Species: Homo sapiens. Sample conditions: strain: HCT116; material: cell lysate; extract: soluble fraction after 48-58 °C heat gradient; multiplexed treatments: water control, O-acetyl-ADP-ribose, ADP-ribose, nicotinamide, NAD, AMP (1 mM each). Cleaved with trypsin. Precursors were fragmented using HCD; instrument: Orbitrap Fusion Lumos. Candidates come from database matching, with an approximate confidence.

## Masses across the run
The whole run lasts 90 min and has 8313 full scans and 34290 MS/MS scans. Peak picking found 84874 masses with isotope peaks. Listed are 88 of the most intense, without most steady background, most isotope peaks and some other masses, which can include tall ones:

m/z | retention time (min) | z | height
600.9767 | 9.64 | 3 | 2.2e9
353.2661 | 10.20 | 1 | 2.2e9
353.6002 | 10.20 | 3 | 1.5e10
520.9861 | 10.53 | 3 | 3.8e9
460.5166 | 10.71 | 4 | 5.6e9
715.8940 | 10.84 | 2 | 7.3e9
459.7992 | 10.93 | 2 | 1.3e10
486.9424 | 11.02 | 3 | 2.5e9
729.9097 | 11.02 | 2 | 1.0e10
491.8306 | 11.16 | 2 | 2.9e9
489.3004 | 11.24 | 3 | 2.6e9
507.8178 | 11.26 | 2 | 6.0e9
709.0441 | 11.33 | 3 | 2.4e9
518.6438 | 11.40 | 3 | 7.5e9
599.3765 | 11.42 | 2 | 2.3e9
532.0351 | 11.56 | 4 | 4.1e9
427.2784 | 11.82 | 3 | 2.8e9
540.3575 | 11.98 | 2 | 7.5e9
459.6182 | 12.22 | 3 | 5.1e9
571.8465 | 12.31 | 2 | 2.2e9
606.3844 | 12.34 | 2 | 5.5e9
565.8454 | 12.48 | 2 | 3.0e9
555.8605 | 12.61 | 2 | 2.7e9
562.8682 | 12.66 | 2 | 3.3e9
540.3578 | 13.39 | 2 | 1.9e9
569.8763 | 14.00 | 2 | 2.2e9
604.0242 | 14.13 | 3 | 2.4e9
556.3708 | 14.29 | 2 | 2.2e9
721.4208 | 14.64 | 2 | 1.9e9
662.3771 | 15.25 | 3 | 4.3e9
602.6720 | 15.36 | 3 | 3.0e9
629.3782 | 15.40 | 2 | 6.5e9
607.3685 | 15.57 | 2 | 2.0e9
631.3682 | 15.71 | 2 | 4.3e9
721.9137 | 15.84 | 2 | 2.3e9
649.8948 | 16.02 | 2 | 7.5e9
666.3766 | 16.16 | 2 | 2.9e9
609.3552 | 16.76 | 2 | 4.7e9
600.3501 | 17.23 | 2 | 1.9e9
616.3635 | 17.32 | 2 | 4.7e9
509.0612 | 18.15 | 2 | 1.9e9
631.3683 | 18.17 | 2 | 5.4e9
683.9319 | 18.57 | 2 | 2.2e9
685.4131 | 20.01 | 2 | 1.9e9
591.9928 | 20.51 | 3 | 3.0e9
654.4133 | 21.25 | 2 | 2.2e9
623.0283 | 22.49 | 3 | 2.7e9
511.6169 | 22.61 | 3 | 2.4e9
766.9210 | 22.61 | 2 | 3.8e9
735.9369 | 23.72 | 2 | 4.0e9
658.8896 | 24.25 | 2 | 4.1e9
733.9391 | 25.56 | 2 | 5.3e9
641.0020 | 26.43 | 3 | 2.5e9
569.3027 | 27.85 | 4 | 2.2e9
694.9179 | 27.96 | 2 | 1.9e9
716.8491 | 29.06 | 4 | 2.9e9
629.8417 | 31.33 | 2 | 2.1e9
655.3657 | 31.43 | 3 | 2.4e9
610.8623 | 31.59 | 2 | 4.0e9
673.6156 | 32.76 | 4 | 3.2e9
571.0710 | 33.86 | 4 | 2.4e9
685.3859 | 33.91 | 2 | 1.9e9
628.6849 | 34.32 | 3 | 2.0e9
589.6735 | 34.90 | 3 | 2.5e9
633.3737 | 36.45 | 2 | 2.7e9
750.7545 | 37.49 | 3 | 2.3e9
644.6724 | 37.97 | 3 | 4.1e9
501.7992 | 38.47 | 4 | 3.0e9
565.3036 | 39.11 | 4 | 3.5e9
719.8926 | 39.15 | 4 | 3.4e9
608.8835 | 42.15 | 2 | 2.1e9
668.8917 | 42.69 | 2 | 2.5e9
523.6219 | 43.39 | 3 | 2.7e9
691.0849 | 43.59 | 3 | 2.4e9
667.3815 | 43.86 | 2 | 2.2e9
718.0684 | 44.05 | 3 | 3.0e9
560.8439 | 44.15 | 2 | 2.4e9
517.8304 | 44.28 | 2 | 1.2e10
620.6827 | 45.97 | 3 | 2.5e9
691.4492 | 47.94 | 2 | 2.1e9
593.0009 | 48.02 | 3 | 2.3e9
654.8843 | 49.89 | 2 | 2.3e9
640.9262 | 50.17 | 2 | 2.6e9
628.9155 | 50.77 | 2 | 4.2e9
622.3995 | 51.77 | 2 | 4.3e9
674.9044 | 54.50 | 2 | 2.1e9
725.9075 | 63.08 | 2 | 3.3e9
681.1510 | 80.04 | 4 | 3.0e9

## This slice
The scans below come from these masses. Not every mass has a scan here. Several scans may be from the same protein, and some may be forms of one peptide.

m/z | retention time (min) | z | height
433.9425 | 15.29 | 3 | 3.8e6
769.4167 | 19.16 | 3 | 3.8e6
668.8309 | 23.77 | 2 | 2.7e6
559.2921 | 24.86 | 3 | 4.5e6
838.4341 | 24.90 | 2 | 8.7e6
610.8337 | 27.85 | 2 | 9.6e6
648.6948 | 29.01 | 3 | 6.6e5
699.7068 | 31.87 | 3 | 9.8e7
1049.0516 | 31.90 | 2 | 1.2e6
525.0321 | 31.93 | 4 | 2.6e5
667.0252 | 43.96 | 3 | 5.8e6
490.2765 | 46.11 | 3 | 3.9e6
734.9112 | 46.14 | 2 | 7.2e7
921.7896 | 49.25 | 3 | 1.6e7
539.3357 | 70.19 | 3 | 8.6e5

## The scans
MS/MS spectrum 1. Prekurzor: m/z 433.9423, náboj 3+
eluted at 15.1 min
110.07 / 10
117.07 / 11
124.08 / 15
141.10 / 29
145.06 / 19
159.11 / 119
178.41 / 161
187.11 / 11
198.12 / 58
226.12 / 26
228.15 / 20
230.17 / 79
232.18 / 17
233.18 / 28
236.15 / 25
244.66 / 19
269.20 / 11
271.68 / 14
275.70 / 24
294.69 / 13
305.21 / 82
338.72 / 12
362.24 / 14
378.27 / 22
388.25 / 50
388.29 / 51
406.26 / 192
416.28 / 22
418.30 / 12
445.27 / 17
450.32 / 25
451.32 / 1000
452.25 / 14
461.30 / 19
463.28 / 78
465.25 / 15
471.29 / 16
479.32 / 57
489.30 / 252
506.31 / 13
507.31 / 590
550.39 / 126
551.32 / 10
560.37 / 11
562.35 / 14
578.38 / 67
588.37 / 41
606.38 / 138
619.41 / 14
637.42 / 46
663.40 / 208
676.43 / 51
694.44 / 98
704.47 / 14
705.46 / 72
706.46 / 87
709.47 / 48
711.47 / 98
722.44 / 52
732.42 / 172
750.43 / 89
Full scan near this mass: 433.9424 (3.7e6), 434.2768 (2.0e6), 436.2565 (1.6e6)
Marked peaks:
y(1)+: 451.32
b(2)+: 507.31
b(2)-H2O+: 489.30
b(4)+: 663.40
b(1)+: 406.26
b(5)-H2O+: 732.42
b(3)+: 606.38
y(2)+: 550.39
int(SV-CO): 159.11
y(4)+: 694.44
b(5)+: 750.43
intact tag: 305.21
a(3)+: 578.38
a(2)+: 479.32
a(5)+: 722.44
y(4)-H2O+: 676.43
y(5)-H2O++: 388.25
y(3)+: 637.42
b(3)-H2O+: 588.37
y(2)++: 275.70
a(1)+: 378.27
int(GS): 145.06
y(3)-H2O+: 619.41
y(4)-H2O++: 338.72
int(SV): 187.11
int(GS-CO): 117.07
Best hit: [+304.2071]-TTVGSVK[+304.2071]
Match confidence: secure

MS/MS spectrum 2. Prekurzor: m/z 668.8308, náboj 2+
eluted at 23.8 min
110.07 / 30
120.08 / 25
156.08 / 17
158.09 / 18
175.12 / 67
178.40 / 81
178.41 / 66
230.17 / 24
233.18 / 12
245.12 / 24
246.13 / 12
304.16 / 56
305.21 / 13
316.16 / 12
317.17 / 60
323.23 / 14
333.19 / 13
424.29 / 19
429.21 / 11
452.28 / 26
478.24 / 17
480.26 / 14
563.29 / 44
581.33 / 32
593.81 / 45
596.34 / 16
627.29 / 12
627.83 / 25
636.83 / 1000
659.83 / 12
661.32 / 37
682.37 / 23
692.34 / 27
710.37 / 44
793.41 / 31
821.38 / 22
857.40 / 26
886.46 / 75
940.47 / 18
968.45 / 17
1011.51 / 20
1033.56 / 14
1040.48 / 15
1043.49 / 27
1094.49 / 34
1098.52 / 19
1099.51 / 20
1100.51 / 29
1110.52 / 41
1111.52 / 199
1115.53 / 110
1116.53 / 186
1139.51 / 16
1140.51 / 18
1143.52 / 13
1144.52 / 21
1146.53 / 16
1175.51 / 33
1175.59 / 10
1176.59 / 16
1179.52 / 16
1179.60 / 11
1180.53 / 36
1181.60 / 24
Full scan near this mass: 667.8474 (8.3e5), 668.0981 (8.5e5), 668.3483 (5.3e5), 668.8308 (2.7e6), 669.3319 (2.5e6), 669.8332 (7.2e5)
Marked peaks:
precursor-CH4SO++: 636.83
y(1)+: 175.12
b(3)+: 710.37
y(5)-CH4SO+: 563.29
b(2)+: 581.33
b(4)-CH4SO+: 793.41
y(6)-CH4SO+: 692.34
b(4)+: 857.40
b(1)+: 452.28
imm(F): 120.08
y(2)-NH3+: 245.12
a(3)+: 682.37
y(7)-CH4SO+: 821.38
b(7)-H2O+: 1144.52
b(6)-CH4SO+: 1011.51
a(1)+: 424.29
b(5)-CH4SO+: 940.47
y(1)-NH3+: 158.09
y(4)+: 480.26
intact tag: 305.21
y(3)+: 333.19
precursor-H2O++: 659.83
y(3)-NH3+: 316.16
y(5)+: 627.29
Best hit: [+304.2071]-FEEM[+15.9949]FASR
Match confidence: probable

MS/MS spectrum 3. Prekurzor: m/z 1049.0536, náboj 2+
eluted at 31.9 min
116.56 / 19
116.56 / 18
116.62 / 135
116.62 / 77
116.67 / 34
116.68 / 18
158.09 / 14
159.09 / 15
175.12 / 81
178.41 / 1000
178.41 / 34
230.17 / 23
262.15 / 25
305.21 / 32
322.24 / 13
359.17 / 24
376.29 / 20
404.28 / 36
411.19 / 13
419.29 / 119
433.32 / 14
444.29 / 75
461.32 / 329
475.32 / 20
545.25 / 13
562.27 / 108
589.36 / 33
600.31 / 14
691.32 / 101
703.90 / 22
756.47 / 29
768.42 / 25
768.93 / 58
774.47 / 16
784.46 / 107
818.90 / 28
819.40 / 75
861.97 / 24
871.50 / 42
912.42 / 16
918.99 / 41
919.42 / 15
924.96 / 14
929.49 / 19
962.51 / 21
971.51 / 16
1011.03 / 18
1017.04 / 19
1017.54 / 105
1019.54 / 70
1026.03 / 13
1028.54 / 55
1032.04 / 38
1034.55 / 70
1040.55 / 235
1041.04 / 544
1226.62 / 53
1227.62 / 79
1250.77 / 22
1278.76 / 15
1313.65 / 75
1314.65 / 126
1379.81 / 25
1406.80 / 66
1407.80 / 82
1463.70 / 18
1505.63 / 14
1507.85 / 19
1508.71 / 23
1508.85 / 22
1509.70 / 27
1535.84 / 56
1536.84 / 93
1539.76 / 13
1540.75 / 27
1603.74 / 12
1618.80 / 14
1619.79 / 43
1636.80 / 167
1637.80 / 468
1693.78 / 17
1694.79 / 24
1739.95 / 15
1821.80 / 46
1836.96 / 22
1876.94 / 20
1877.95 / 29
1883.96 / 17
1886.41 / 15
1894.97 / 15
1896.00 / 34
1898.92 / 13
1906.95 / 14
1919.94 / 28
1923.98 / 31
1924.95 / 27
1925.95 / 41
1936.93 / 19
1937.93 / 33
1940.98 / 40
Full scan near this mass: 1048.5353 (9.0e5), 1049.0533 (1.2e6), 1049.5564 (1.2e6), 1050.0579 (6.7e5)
Marked peaks:
precursor-NH3++ 13C: 1041.04
b(1)+: 461.32
precursor-NH3++: 1040.55
y(14)+: 1636.80
y(4)+: 562.27
b(4)+: 784.46
y(5)+: 691.32
b(11)+ 13C: 1536.84
b(10)+ 13C: 1407.80
y(1)+: 175.12
y(10)+ 13C: 1227.62
y(11)+: 1313.65
b(10)+: 1406.80
b(11)+: 1535.84
y(10)+: 1226.62
b(5)+: 871.50
intact tag: 305.21
a(4)+: 756.47
y(14)++: 818.90
y(2)+: 262.15
b(11)++: 768.42
y(3)-NH3+: 359.17
b(10)++: 703.90
a(11)+ 13C: 1508.85
a(11)+: 1507.85
y(7)+: 919.42
imm(W): 159.09
a(1)+: 433.32
y(1)-NH3+: 158.09
y(14)-H2O+: 1618.80
int(PPES): 411.19
y(4)-NH3+: 545.25
Best hit: [+304.2071]-RPPESPPIVEEWNSR
Match confidence: secure

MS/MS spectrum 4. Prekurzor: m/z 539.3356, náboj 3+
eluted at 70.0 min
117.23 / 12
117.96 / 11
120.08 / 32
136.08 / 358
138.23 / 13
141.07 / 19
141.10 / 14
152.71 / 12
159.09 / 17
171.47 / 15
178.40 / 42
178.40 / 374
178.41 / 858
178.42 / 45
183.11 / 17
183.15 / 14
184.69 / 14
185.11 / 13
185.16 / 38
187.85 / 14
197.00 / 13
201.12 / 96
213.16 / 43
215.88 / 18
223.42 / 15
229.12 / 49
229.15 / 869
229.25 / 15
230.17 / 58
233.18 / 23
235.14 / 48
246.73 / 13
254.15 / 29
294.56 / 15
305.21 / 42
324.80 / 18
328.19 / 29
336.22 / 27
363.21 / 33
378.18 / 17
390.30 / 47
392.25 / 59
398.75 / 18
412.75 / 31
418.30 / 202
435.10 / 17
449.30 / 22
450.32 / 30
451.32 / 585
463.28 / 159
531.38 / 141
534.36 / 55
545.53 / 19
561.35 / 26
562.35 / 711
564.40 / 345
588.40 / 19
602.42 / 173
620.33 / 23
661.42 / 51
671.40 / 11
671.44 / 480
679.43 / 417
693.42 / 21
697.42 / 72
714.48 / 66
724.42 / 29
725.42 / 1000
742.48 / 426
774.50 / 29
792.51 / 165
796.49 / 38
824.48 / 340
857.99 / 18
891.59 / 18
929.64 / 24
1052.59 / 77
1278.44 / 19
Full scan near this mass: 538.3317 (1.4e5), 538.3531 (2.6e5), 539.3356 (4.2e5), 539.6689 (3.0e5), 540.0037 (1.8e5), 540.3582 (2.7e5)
Marked peaks:
b(4)+: 725.42
b(3)+: 562.35
y(1)+: 451.32
y(3)+: 679.43
imm(Y): 136.08
y(2)+: 564.40
b(5)+: 824.48
y(4)+: 792.51
b(2)+: 463.28
int(LD-CO): 201.12
b(7)+: 1052.59
a(4)+: 697.42
b(1)+: 392.25
a(3)+: 534.36
y(3)-H2O+: 661.42
int(LD): 229.12
int(VL): 213.16
intact tag: 305.21
a(5)+: 796.49
int(VL-CO): 185.16
y(4)-H2O+: 774.50
int(VLD): 328.19
y(5)+: 891.59
Best hit: [+304.2071]-SAVYVLDLK[+304.2071]
Match confidence: secure

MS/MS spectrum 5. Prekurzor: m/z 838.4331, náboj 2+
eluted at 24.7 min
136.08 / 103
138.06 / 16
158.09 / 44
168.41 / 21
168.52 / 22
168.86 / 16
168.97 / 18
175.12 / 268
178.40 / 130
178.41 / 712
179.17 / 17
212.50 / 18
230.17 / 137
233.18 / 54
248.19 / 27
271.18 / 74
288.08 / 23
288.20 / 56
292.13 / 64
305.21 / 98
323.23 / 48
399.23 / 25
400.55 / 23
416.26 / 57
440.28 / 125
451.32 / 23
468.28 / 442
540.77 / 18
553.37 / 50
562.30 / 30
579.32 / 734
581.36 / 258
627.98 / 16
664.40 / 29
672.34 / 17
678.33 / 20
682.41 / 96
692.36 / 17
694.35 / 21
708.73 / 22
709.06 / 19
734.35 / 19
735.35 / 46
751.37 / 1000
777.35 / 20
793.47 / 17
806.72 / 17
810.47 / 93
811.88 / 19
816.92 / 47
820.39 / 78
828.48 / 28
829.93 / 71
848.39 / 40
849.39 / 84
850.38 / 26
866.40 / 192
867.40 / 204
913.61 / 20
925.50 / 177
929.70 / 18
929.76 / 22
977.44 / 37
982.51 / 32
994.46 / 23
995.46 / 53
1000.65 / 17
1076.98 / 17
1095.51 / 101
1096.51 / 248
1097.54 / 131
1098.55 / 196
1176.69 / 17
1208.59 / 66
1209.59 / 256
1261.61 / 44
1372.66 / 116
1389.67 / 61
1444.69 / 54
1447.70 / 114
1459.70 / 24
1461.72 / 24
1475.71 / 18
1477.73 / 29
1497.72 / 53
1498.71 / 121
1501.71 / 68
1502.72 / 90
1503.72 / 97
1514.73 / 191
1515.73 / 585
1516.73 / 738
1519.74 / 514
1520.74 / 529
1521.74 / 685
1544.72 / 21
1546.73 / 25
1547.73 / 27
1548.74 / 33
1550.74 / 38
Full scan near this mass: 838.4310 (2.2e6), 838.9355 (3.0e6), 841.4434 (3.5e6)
Marked peaks:
y(6)+: 751.37
y(4)+: 579.32
b(1)+: 468.28
y(1)+: 175.12
b(2)+: 581.36
y(7)+ 13C: 867.40
y(7)+: 866.40
b(5)+: 925.50
b(7)+: 1097.54
a(1)+: 440.28
imm(Y): 136.08
y(9)+: 1095.51
intact tag: 305.21
b(3)+: 682.41
b(4)+: 810.47
y(2)-NH3+: 271.18
y(10)+: 1208.59
y(3)+: 416.26
y(2)+: 288.20
a(2)+: 553.37
y(1)-NH3+: 158.09
y(7)-H2O+: 848.39
y(8)-NH3+: 977.44
b(6)+: 982.51
y(4)-NH3+: 562.30
b(3)-H2O+: 664.40
y(3)-NH3+: 399.23
int(N[+0.9840]GD): 288.08
y(8)+: 994.46
y(5)+: 694.35
y(6)-NH3+: 734.35
Best hit: [+304.2071]-YITQN[+0.9840]GDYQLR
Match confidence: secure

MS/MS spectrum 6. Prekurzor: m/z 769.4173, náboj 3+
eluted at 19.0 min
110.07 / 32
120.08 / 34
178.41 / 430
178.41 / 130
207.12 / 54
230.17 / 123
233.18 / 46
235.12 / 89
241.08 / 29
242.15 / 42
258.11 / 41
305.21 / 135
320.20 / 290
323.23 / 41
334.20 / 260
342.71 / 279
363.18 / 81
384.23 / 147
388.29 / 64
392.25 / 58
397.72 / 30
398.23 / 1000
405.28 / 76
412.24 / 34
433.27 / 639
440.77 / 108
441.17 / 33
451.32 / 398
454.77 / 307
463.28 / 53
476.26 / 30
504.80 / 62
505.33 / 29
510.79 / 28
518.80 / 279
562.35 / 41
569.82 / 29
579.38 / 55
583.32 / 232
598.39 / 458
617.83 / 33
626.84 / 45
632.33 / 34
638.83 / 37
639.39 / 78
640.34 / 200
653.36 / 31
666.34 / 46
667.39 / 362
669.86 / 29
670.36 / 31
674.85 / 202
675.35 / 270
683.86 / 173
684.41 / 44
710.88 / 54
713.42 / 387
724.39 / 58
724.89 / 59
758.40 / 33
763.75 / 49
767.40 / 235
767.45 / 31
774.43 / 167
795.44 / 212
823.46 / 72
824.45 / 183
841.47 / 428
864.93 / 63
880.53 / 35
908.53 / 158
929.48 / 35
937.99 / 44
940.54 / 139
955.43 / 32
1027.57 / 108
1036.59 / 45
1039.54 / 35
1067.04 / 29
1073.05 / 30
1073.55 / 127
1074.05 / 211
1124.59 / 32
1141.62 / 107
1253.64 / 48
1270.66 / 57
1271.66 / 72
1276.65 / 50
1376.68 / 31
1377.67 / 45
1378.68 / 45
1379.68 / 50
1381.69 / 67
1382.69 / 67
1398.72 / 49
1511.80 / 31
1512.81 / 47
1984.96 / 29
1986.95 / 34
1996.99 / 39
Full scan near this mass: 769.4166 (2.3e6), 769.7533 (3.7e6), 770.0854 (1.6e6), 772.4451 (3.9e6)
Marked peaks:
b(4)++: 398.23
b(1)+: 433.27
y(2)+: 598.39
y(4)+: 841.47
y(1)+: 451.32
y(3)+: 713.42
b(3)+: 667.39
b(5)++: 454.77
b(6)++: 518.80
b(9)-H2O++ 13C: 675.35
b(3)++: 334.20
b(7)++: 583.32
b(4)+: 795.44
b(9)-H2O++: 674.85
b(8)++: 640.34
y(4)-NH3+: 824.45
b(9)++: 683.86
b(5)+: 908.53
y(5)+: 940.54
intact tag: 305.21
y(6)+: 1027.57
y(7)+: 1141.62
int(PH): 235.12
int(PHQ): 363.18
a(3)+: 639.39
a(1)+: 405.28
y(8)+ 13C: 1271.66
y(4)-H2O+: 823.46
y(9)-NH3+ 13C: 1382.69
y(9)-NH3+: 1381.69
b(10)-H2O++ 13C: 724.89
b(10)-H2O++: 724.39
y(8)+: 1270.66
int(PH-CO): 207.12
precursor-NH3+++: 763.75
y(9)+: 1398.72
y(8)-NH3+: 1253.64
y(10)+ 13C: 1512.81
b(6)+: 1036.59
int(QI): 242.15
int(QE): 258.11
a(5)+: 880.53
imm(F): 120.08
y(4)-H2O++: 412.24
y(7)-NH3+: 1124.59
imm(H): 110.07
a(4)+: 767.45
y(10)+: 1511.80
int(PHQI): 476.26
Best hit: [+304.2071]-QPHQIQENSVQDFK[+304.2071]
Match confidence: secure

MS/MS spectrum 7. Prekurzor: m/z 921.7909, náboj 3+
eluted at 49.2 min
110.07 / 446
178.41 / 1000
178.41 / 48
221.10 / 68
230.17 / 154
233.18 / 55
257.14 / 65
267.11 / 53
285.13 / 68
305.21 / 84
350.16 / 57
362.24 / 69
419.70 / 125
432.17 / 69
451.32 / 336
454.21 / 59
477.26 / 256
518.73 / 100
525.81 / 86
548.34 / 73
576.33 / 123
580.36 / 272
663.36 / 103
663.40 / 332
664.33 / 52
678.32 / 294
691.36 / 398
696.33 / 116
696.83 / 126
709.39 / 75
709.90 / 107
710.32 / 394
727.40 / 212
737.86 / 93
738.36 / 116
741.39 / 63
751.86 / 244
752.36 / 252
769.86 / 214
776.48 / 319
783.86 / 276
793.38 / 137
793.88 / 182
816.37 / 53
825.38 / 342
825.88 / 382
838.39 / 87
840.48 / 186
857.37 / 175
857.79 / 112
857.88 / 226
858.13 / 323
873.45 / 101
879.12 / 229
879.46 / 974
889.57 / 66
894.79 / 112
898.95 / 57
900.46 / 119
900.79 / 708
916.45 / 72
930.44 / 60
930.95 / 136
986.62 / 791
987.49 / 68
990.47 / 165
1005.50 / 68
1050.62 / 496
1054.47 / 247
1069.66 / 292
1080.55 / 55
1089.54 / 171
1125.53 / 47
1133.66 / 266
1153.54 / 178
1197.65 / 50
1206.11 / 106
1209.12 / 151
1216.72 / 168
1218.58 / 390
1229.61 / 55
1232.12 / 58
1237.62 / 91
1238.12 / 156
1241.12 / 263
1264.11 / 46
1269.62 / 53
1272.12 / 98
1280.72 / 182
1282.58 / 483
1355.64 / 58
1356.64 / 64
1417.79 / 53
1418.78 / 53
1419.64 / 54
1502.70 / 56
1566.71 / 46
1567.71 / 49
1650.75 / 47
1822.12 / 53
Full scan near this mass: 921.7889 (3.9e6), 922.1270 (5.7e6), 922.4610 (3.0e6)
Marked peaks:
b(9)+: 1282.58
imm(H): 110.07
b(4)+: 691.36
b(10)++: 710.32
b(9)-CH4SO+: 1218.58
y(1)+: 451.32
b(11)++: 783.86
y(2)+: 580.36
b(2)+: 477.26
b(7)+: 1054.47
b(8)+: 1153.54
b(8)-CH4SO+: 1089.54
b(7)-CH4SO+: 990.47
b(3)+: 576.33
precursor-CH4SO+++: 900.46
a(4)+: 663.36
b(5)+: 838.39
intact tag: 305.21
a(3)+: 548.34
b(1)+: 362.24
b(10)-CH4SO+ 13C: 1356.64
y(9)++: 741.39
b(10)-CH4SO+: 1355.64
b(11)-CH4SO+: 1502.70
b(10)+: 1419.64
y(7)+: 1197.65
b(11)+ 13C: 1567.71
b(11)+: 1566.71
Best hit: [+304.2071]-GDVDM[+15.9949]SEVEHFMPILM[+31.9898]EK[+304.2071]
Match confidence: favoured
Lower-ranked matches: [+304.2071]-GDVDM[+15.9949]SEVEHFM[+31.9898]PILMEK[+304.2071], outside chance
The fragments leave the site open.

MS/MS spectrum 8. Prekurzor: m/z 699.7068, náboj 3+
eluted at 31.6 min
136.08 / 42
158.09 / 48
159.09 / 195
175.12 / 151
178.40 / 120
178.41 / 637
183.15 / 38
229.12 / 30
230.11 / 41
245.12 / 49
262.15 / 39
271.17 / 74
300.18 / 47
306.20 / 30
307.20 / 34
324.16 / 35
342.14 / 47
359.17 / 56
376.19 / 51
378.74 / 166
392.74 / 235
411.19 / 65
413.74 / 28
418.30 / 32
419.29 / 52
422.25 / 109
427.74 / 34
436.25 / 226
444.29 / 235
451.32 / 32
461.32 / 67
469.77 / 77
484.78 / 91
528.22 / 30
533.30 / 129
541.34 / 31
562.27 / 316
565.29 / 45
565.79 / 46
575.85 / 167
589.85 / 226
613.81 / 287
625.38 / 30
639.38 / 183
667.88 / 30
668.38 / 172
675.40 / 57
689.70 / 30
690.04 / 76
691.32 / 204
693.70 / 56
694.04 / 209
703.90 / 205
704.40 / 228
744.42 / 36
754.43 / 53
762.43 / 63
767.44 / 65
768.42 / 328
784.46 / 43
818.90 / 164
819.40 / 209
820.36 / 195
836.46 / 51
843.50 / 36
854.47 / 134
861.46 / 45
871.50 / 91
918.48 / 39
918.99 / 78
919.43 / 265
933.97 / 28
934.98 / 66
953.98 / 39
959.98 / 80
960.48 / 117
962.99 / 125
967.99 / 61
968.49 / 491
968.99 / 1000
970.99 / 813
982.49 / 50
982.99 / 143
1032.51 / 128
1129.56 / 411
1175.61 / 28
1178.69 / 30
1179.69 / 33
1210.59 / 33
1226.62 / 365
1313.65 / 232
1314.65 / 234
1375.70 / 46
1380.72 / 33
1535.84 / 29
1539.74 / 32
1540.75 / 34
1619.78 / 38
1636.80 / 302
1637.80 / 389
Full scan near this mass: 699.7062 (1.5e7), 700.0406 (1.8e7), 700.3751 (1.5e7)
The same neutral mass as scan 3, at another charge and at about the same time. Shared peaks include that scan's y(2)+, y(4)+, y(5)+, y(7)+, y(10)+, y(11)+, y(14)+ and y(14)++.
Marked peaks:
y(9)+: 1129.56
y(14)+ 13C: 1637.80
y(10)+: 1226.62
b(11)++: 768.42
y(4)+: 562.27
y(14)+: 1636.80
y(10)++: 613.81
y(7)+: 919.43
b(4)++: 392.74
y(11)+ 13C: 1314.65
y(11)+: 1313.65
b(10)++ 13C: 704.40
b(5)++: 436.25
b(8)++: 589.85
precursor-NH3+++: 694.04
y(14)++ 13C: 819.40
b(10)++: 703.90
y(5)+: 691.32
imm(W): 159.09
y(6)+: 820.36
b(9)++: 639.38
y(14)++: 818.90
y(1)+: 175.12
b(5)-NH3+: 854.47
b(7)++: 533.30
y(8)+: 1032.51
b(5)+: 871.50
b(6)++: 484.78
b(13)++ 13C: 918.99
b(2)-NH3++: 271.17
b(1)+: 461.32
b(4)-NH3+: 767.44
int(PPES): 411.19
y(3)-NH3+: 359.17
precursor-H2O+++: 693.70
y(3)+: 376.19
y(2)-NH3+: 245.12
y(1)-NH3+: 158.09
y(9)++ 13C: 565.79
b(12)++: 861.46
y(9)++: 565.29
b(4)+: 784.46
y(2)+: 262.15
b(13)++: 918.48
y(14)-NH3+: 1619.78
a(5)+: 843.50
int(PPE): 324.16
b(5)-NH3++: 427.74
y(13)+ 13C: 1540.75
b(8)+ 13C: 1179.69
y(13)+: 1539.74
b(2)-NH3+: 541.34
int(VE): 229.12
b(8)+: 1178.69
b(11)+: 1535.84
Best hit: [+304.2071]-RPPESPPIVEEWNSR
Match confidence: secure

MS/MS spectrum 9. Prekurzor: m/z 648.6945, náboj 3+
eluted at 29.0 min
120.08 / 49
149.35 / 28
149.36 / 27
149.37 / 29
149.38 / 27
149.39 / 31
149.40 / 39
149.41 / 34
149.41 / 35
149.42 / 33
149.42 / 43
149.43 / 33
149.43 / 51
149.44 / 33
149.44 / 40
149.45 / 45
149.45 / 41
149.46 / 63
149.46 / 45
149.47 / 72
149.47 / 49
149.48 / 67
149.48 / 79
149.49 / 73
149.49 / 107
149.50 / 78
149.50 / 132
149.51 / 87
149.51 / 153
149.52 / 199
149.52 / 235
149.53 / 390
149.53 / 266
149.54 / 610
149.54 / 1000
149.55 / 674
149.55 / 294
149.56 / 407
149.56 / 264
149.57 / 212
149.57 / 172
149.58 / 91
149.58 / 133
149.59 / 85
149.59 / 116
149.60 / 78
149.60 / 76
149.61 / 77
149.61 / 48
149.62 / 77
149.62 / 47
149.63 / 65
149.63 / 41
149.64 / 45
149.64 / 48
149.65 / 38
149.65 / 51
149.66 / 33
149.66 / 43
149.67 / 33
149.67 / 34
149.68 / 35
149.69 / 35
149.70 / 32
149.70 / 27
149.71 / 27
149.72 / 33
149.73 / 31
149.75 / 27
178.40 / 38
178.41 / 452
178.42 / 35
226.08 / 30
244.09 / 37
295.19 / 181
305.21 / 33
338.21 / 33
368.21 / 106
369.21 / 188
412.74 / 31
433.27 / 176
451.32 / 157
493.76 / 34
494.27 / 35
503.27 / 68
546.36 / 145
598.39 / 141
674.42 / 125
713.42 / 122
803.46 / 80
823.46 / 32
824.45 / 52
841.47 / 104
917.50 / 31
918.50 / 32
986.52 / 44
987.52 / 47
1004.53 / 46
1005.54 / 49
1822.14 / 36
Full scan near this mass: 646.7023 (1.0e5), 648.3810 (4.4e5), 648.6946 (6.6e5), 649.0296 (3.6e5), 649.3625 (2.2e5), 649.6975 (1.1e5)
Compared with scan 6, this peptide measures about 362.17 Da lighter. Shared peaks include scan 6's b(1)+, y(1)+, y(2)+, y(3)+ and y(4)+. Shifted by that mass: scan 6's b(5)+ to 546.36 (b(2)+ here), b(6)+ to 674.42 (b(3)+ here).
Marked peaks:
b(1)+: 433.27
y(1)+: 451.32
b(2)+: 546.36
y(2)+: 598.39
b(3)+: 674.42
y(3)+: 713.42
y(4)+: 841.47
b(4)+: 803.46
y(4)-NH3+: 824.45
imm(F): 120.08
b(6)+ 13C: 1005.54
b(6)-H2O+ 13C: 987.52
b(6)+: 1004.53
b(6)-H2O+: 986.52
intact tag: 305.21
b(5)+ 13C: 918.50
y(4)-H2O+: 823.46
b(5)+: 917.50
Best hit: [+304.2071]-QIQENSVQDFK[+304.2071]
Match confidence: probable

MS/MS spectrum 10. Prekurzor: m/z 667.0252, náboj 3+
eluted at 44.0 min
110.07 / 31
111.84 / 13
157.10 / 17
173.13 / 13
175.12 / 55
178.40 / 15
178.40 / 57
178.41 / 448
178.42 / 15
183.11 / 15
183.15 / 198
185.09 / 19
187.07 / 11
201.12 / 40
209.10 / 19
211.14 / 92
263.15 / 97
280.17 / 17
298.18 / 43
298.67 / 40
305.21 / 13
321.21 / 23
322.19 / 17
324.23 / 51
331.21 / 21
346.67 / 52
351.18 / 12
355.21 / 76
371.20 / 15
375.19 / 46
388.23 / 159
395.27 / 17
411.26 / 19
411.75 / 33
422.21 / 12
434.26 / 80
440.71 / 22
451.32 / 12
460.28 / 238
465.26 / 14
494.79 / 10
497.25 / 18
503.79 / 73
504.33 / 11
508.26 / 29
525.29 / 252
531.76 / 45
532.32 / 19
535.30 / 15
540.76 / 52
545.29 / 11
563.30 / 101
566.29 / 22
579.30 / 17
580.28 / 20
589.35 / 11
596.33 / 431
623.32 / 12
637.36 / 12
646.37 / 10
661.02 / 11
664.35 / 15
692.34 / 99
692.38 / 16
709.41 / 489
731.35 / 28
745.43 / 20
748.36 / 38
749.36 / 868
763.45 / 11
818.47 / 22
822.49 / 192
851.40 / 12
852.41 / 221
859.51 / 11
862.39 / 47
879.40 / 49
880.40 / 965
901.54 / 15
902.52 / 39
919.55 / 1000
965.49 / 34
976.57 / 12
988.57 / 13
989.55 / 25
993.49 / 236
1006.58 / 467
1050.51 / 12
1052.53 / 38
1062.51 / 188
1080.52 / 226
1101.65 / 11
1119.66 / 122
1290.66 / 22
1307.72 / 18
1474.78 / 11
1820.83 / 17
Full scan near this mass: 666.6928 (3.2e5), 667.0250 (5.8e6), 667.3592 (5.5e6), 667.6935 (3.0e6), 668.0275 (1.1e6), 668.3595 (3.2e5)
Marked peaks:
y(9)+: 919.55
b(5)+: 880.40
b(4)+: 749.36
y(7)+: 709.41
y(10)+: 1006.58
y(6)+: 596.33
y(5)+: 525.29
y(9)++: 460.28
b(6)+: 993.49
b(7)+: 1080.52
a(5)+: 852.41
int(PI-CO): 183.15
y(8)+: 822.49
b(7)-H2O+: 1062.51
y(4)+: 388.23
y(11)+: 1119.66
b(2)+: 563.30
b(3)+: 692.34
y(5)++: 263.15
int(PI): 211.14
b(1)+: 434.26
y(7)++: 355.21
y(10)++: 503.79
y(1)+: 175.12
int(PIL): 324.23
b(5)-H2O+: 862.39
int(LSP): 298.18
y(6)++: 298.67
int(LS): 201.12
y(9)-NH3+: 902.52
a(7)+: 1052.53
a(6)+: 965.49
y(8)++: 411.75
imm(H): 110.07
y(5)-NH3+: 508.26
b(4)-H2O+: 731.35
y(10)-NH3+: 989.55
b(9)+: 1290.66
y(3)+: 331.21
int(PILAH): 532.32
int(AH): 209.10
int(LSPI): 411.26
int(SP): 185.09
y(13)+: 1307.72
int(LAH): 322.19
int(LSP-H2O): 280.17
int(PILA): 395.27
y(6)-NH3+: 579.30
int(GV): 157.10
y(7)-NH3+: 692.38
y(4)-NH3+: 371.20
int(LS-H2O): 183.11
a(2)+: 535.30
a(3)+: 664.35
int(LS-CO): 173.13
y(10)-H2O+: 988.57
intact tag: 305.21
int(HGGV): 351.18
b(11)+: 1474.78
precursor-H2O+++: 661.02
b(2)-H2O+: 545.29
int(EG): 187.07
y(11)-H2O+: 1101.65
int(PILAHG): 589.35
y(10)-H2O++: 494.79
Best hit: [+304.2071]-EEEGMLSPILAHGGVR
Match confidence: secure

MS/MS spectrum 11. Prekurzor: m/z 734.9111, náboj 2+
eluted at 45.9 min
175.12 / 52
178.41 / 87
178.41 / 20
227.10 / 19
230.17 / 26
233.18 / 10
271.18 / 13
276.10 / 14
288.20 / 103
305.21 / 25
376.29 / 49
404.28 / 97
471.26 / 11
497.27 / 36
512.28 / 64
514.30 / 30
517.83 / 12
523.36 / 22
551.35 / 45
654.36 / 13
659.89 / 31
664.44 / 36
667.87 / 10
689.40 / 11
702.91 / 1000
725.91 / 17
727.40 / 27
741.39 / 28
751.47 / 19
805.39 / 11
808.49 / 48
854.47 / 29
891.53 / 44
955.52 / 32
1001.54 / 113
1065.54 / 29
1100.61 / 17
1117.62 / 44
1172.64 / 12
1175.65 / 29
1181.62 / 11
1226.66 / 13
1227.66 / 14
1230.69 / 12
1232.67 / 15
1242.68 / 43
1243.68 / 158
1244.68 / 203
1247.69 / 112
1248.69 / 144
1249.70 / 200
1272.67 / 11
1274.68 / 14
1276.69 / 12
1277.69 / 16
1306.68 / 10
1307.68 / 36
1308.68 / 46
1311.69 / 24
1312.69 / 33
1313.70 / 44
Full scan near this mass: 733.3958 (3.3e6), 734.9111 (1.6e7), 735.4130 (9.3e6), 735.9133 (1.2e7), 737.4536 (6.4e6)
Marked peaks:
precursor-CH4SO++: 702.91
y(9)-CH4SO+: 1001.54
y(2)+: 288.20
b(1)+: 404.28
y(1)+: 175.12
a(1)+: 376.29
b(5)+: 808.49
b(2)+: 551.35
b(6)-CH4SO+: 891.53
b(8)-CH4SO+: 1117.62
b(3)+: 664.44
y(4)-NH3+: 497.27
b(6)+: 955.52
y(4)+: 514.30
y(9)+: 1065.54
y(8)-CH4SO+: 854.47
y(7)-CH4SO+: 741.39
intact tag: 305.21
a(2)+: 523.36
b(4)+: 751.47
precursor-H2O++: 725.91
b(9)-H2O+ 13C: 1277.69
y(2)-NH3+: 271.18
y(6)-CH4SO+: 654.36
b(9)-H2O+: 1276.69
y(7)+: 805.39
b(8)+: 1181.62
Best hit: [+304.2071]-VFLSGM[+15.9949]PELR
Match confidence: secure

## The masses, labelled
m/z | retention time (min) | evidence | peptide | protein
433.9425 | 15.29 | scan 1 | [+304.2071]-TTVGSVK[+304.2071] | AP1M1
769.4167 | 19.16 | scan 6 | [+304.2071]-QPHQIQENSVQDFK[+304.2071] | USP33
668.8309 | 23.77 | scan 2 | [+304.2071]-FEEM[+15.9949]FASR | RAMAC (or a close relative)
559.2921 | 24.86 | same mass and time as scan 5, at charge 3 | [+304.2071]-YITQN[+0.9840]GDYQLR | AP1M1
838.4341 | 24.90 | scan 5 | [+304.2071]-YITQN[+0.9840]GDYQLR | AP1M1
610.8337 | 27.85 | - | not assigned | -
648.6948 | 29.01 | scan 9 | [+304.2071]-QIQENSVQDFK[+304.2071] | USP33
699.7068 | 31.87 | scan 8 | [+304.2071]-RPPESPPIVEEWNSR | RAMAC (or a close relative)
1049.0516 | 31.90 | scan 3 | [+304.2071]-RPPESPPIVEEWNSR | RAMAC (or a close relative)
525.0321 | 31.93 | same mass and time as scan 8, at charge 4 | [+304.2071]-RPPESPPIVEEWNSR | RAMAC (or a close relative)
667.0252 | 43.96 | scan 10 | [+304.2071]-EEEGMLSPILAHGGVR | AP1M1
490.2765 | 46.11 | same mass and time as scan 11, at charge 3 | [+304.2071]-VFLSGM[+15.9949]PELR | AP1M1 (or a close relative)
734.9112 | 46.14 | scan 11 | [+304.2071]-VFLSGM[+15.9949]PELR | AP1M1 (or a close relative)
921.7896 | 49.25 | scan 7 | [+304.2071]-GDVDM[+15.9949]SEVEHFMPILM[+31.9898]EK[+304.2071] (site uncertain) | AP1M1
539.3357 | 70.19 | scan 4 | [+304.2071]-SAVYVLDLK[+304.2071] | AP1M1

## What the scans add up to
- Scans 1, 4, 5, 7, 10 and 11: 6 peptides of AP-1 complex subunit mu-1 (AP1M1, Q9BXS5). These scans cover residues 4-12, 23-56, 202-211, 327-333 and 411-421 of its 423 residues. 1 of the peptides could also come from a close relative.
- Scans 2, 3 and 8: 2 peptides of RNA guanine-N7 methyltransferase activating subunit (RAMAC, Q9BTL3). These scans cover residues 11-18 and 32-46 of its 118 residues. Each could also come from a close relative.
- Scans 6 and 9: 2 peptides of Ubiquitin carboxyl-terminal hydrolase 33 (USP33, Q8TEY7). These scans cover residues 138-151 of its 942 residues.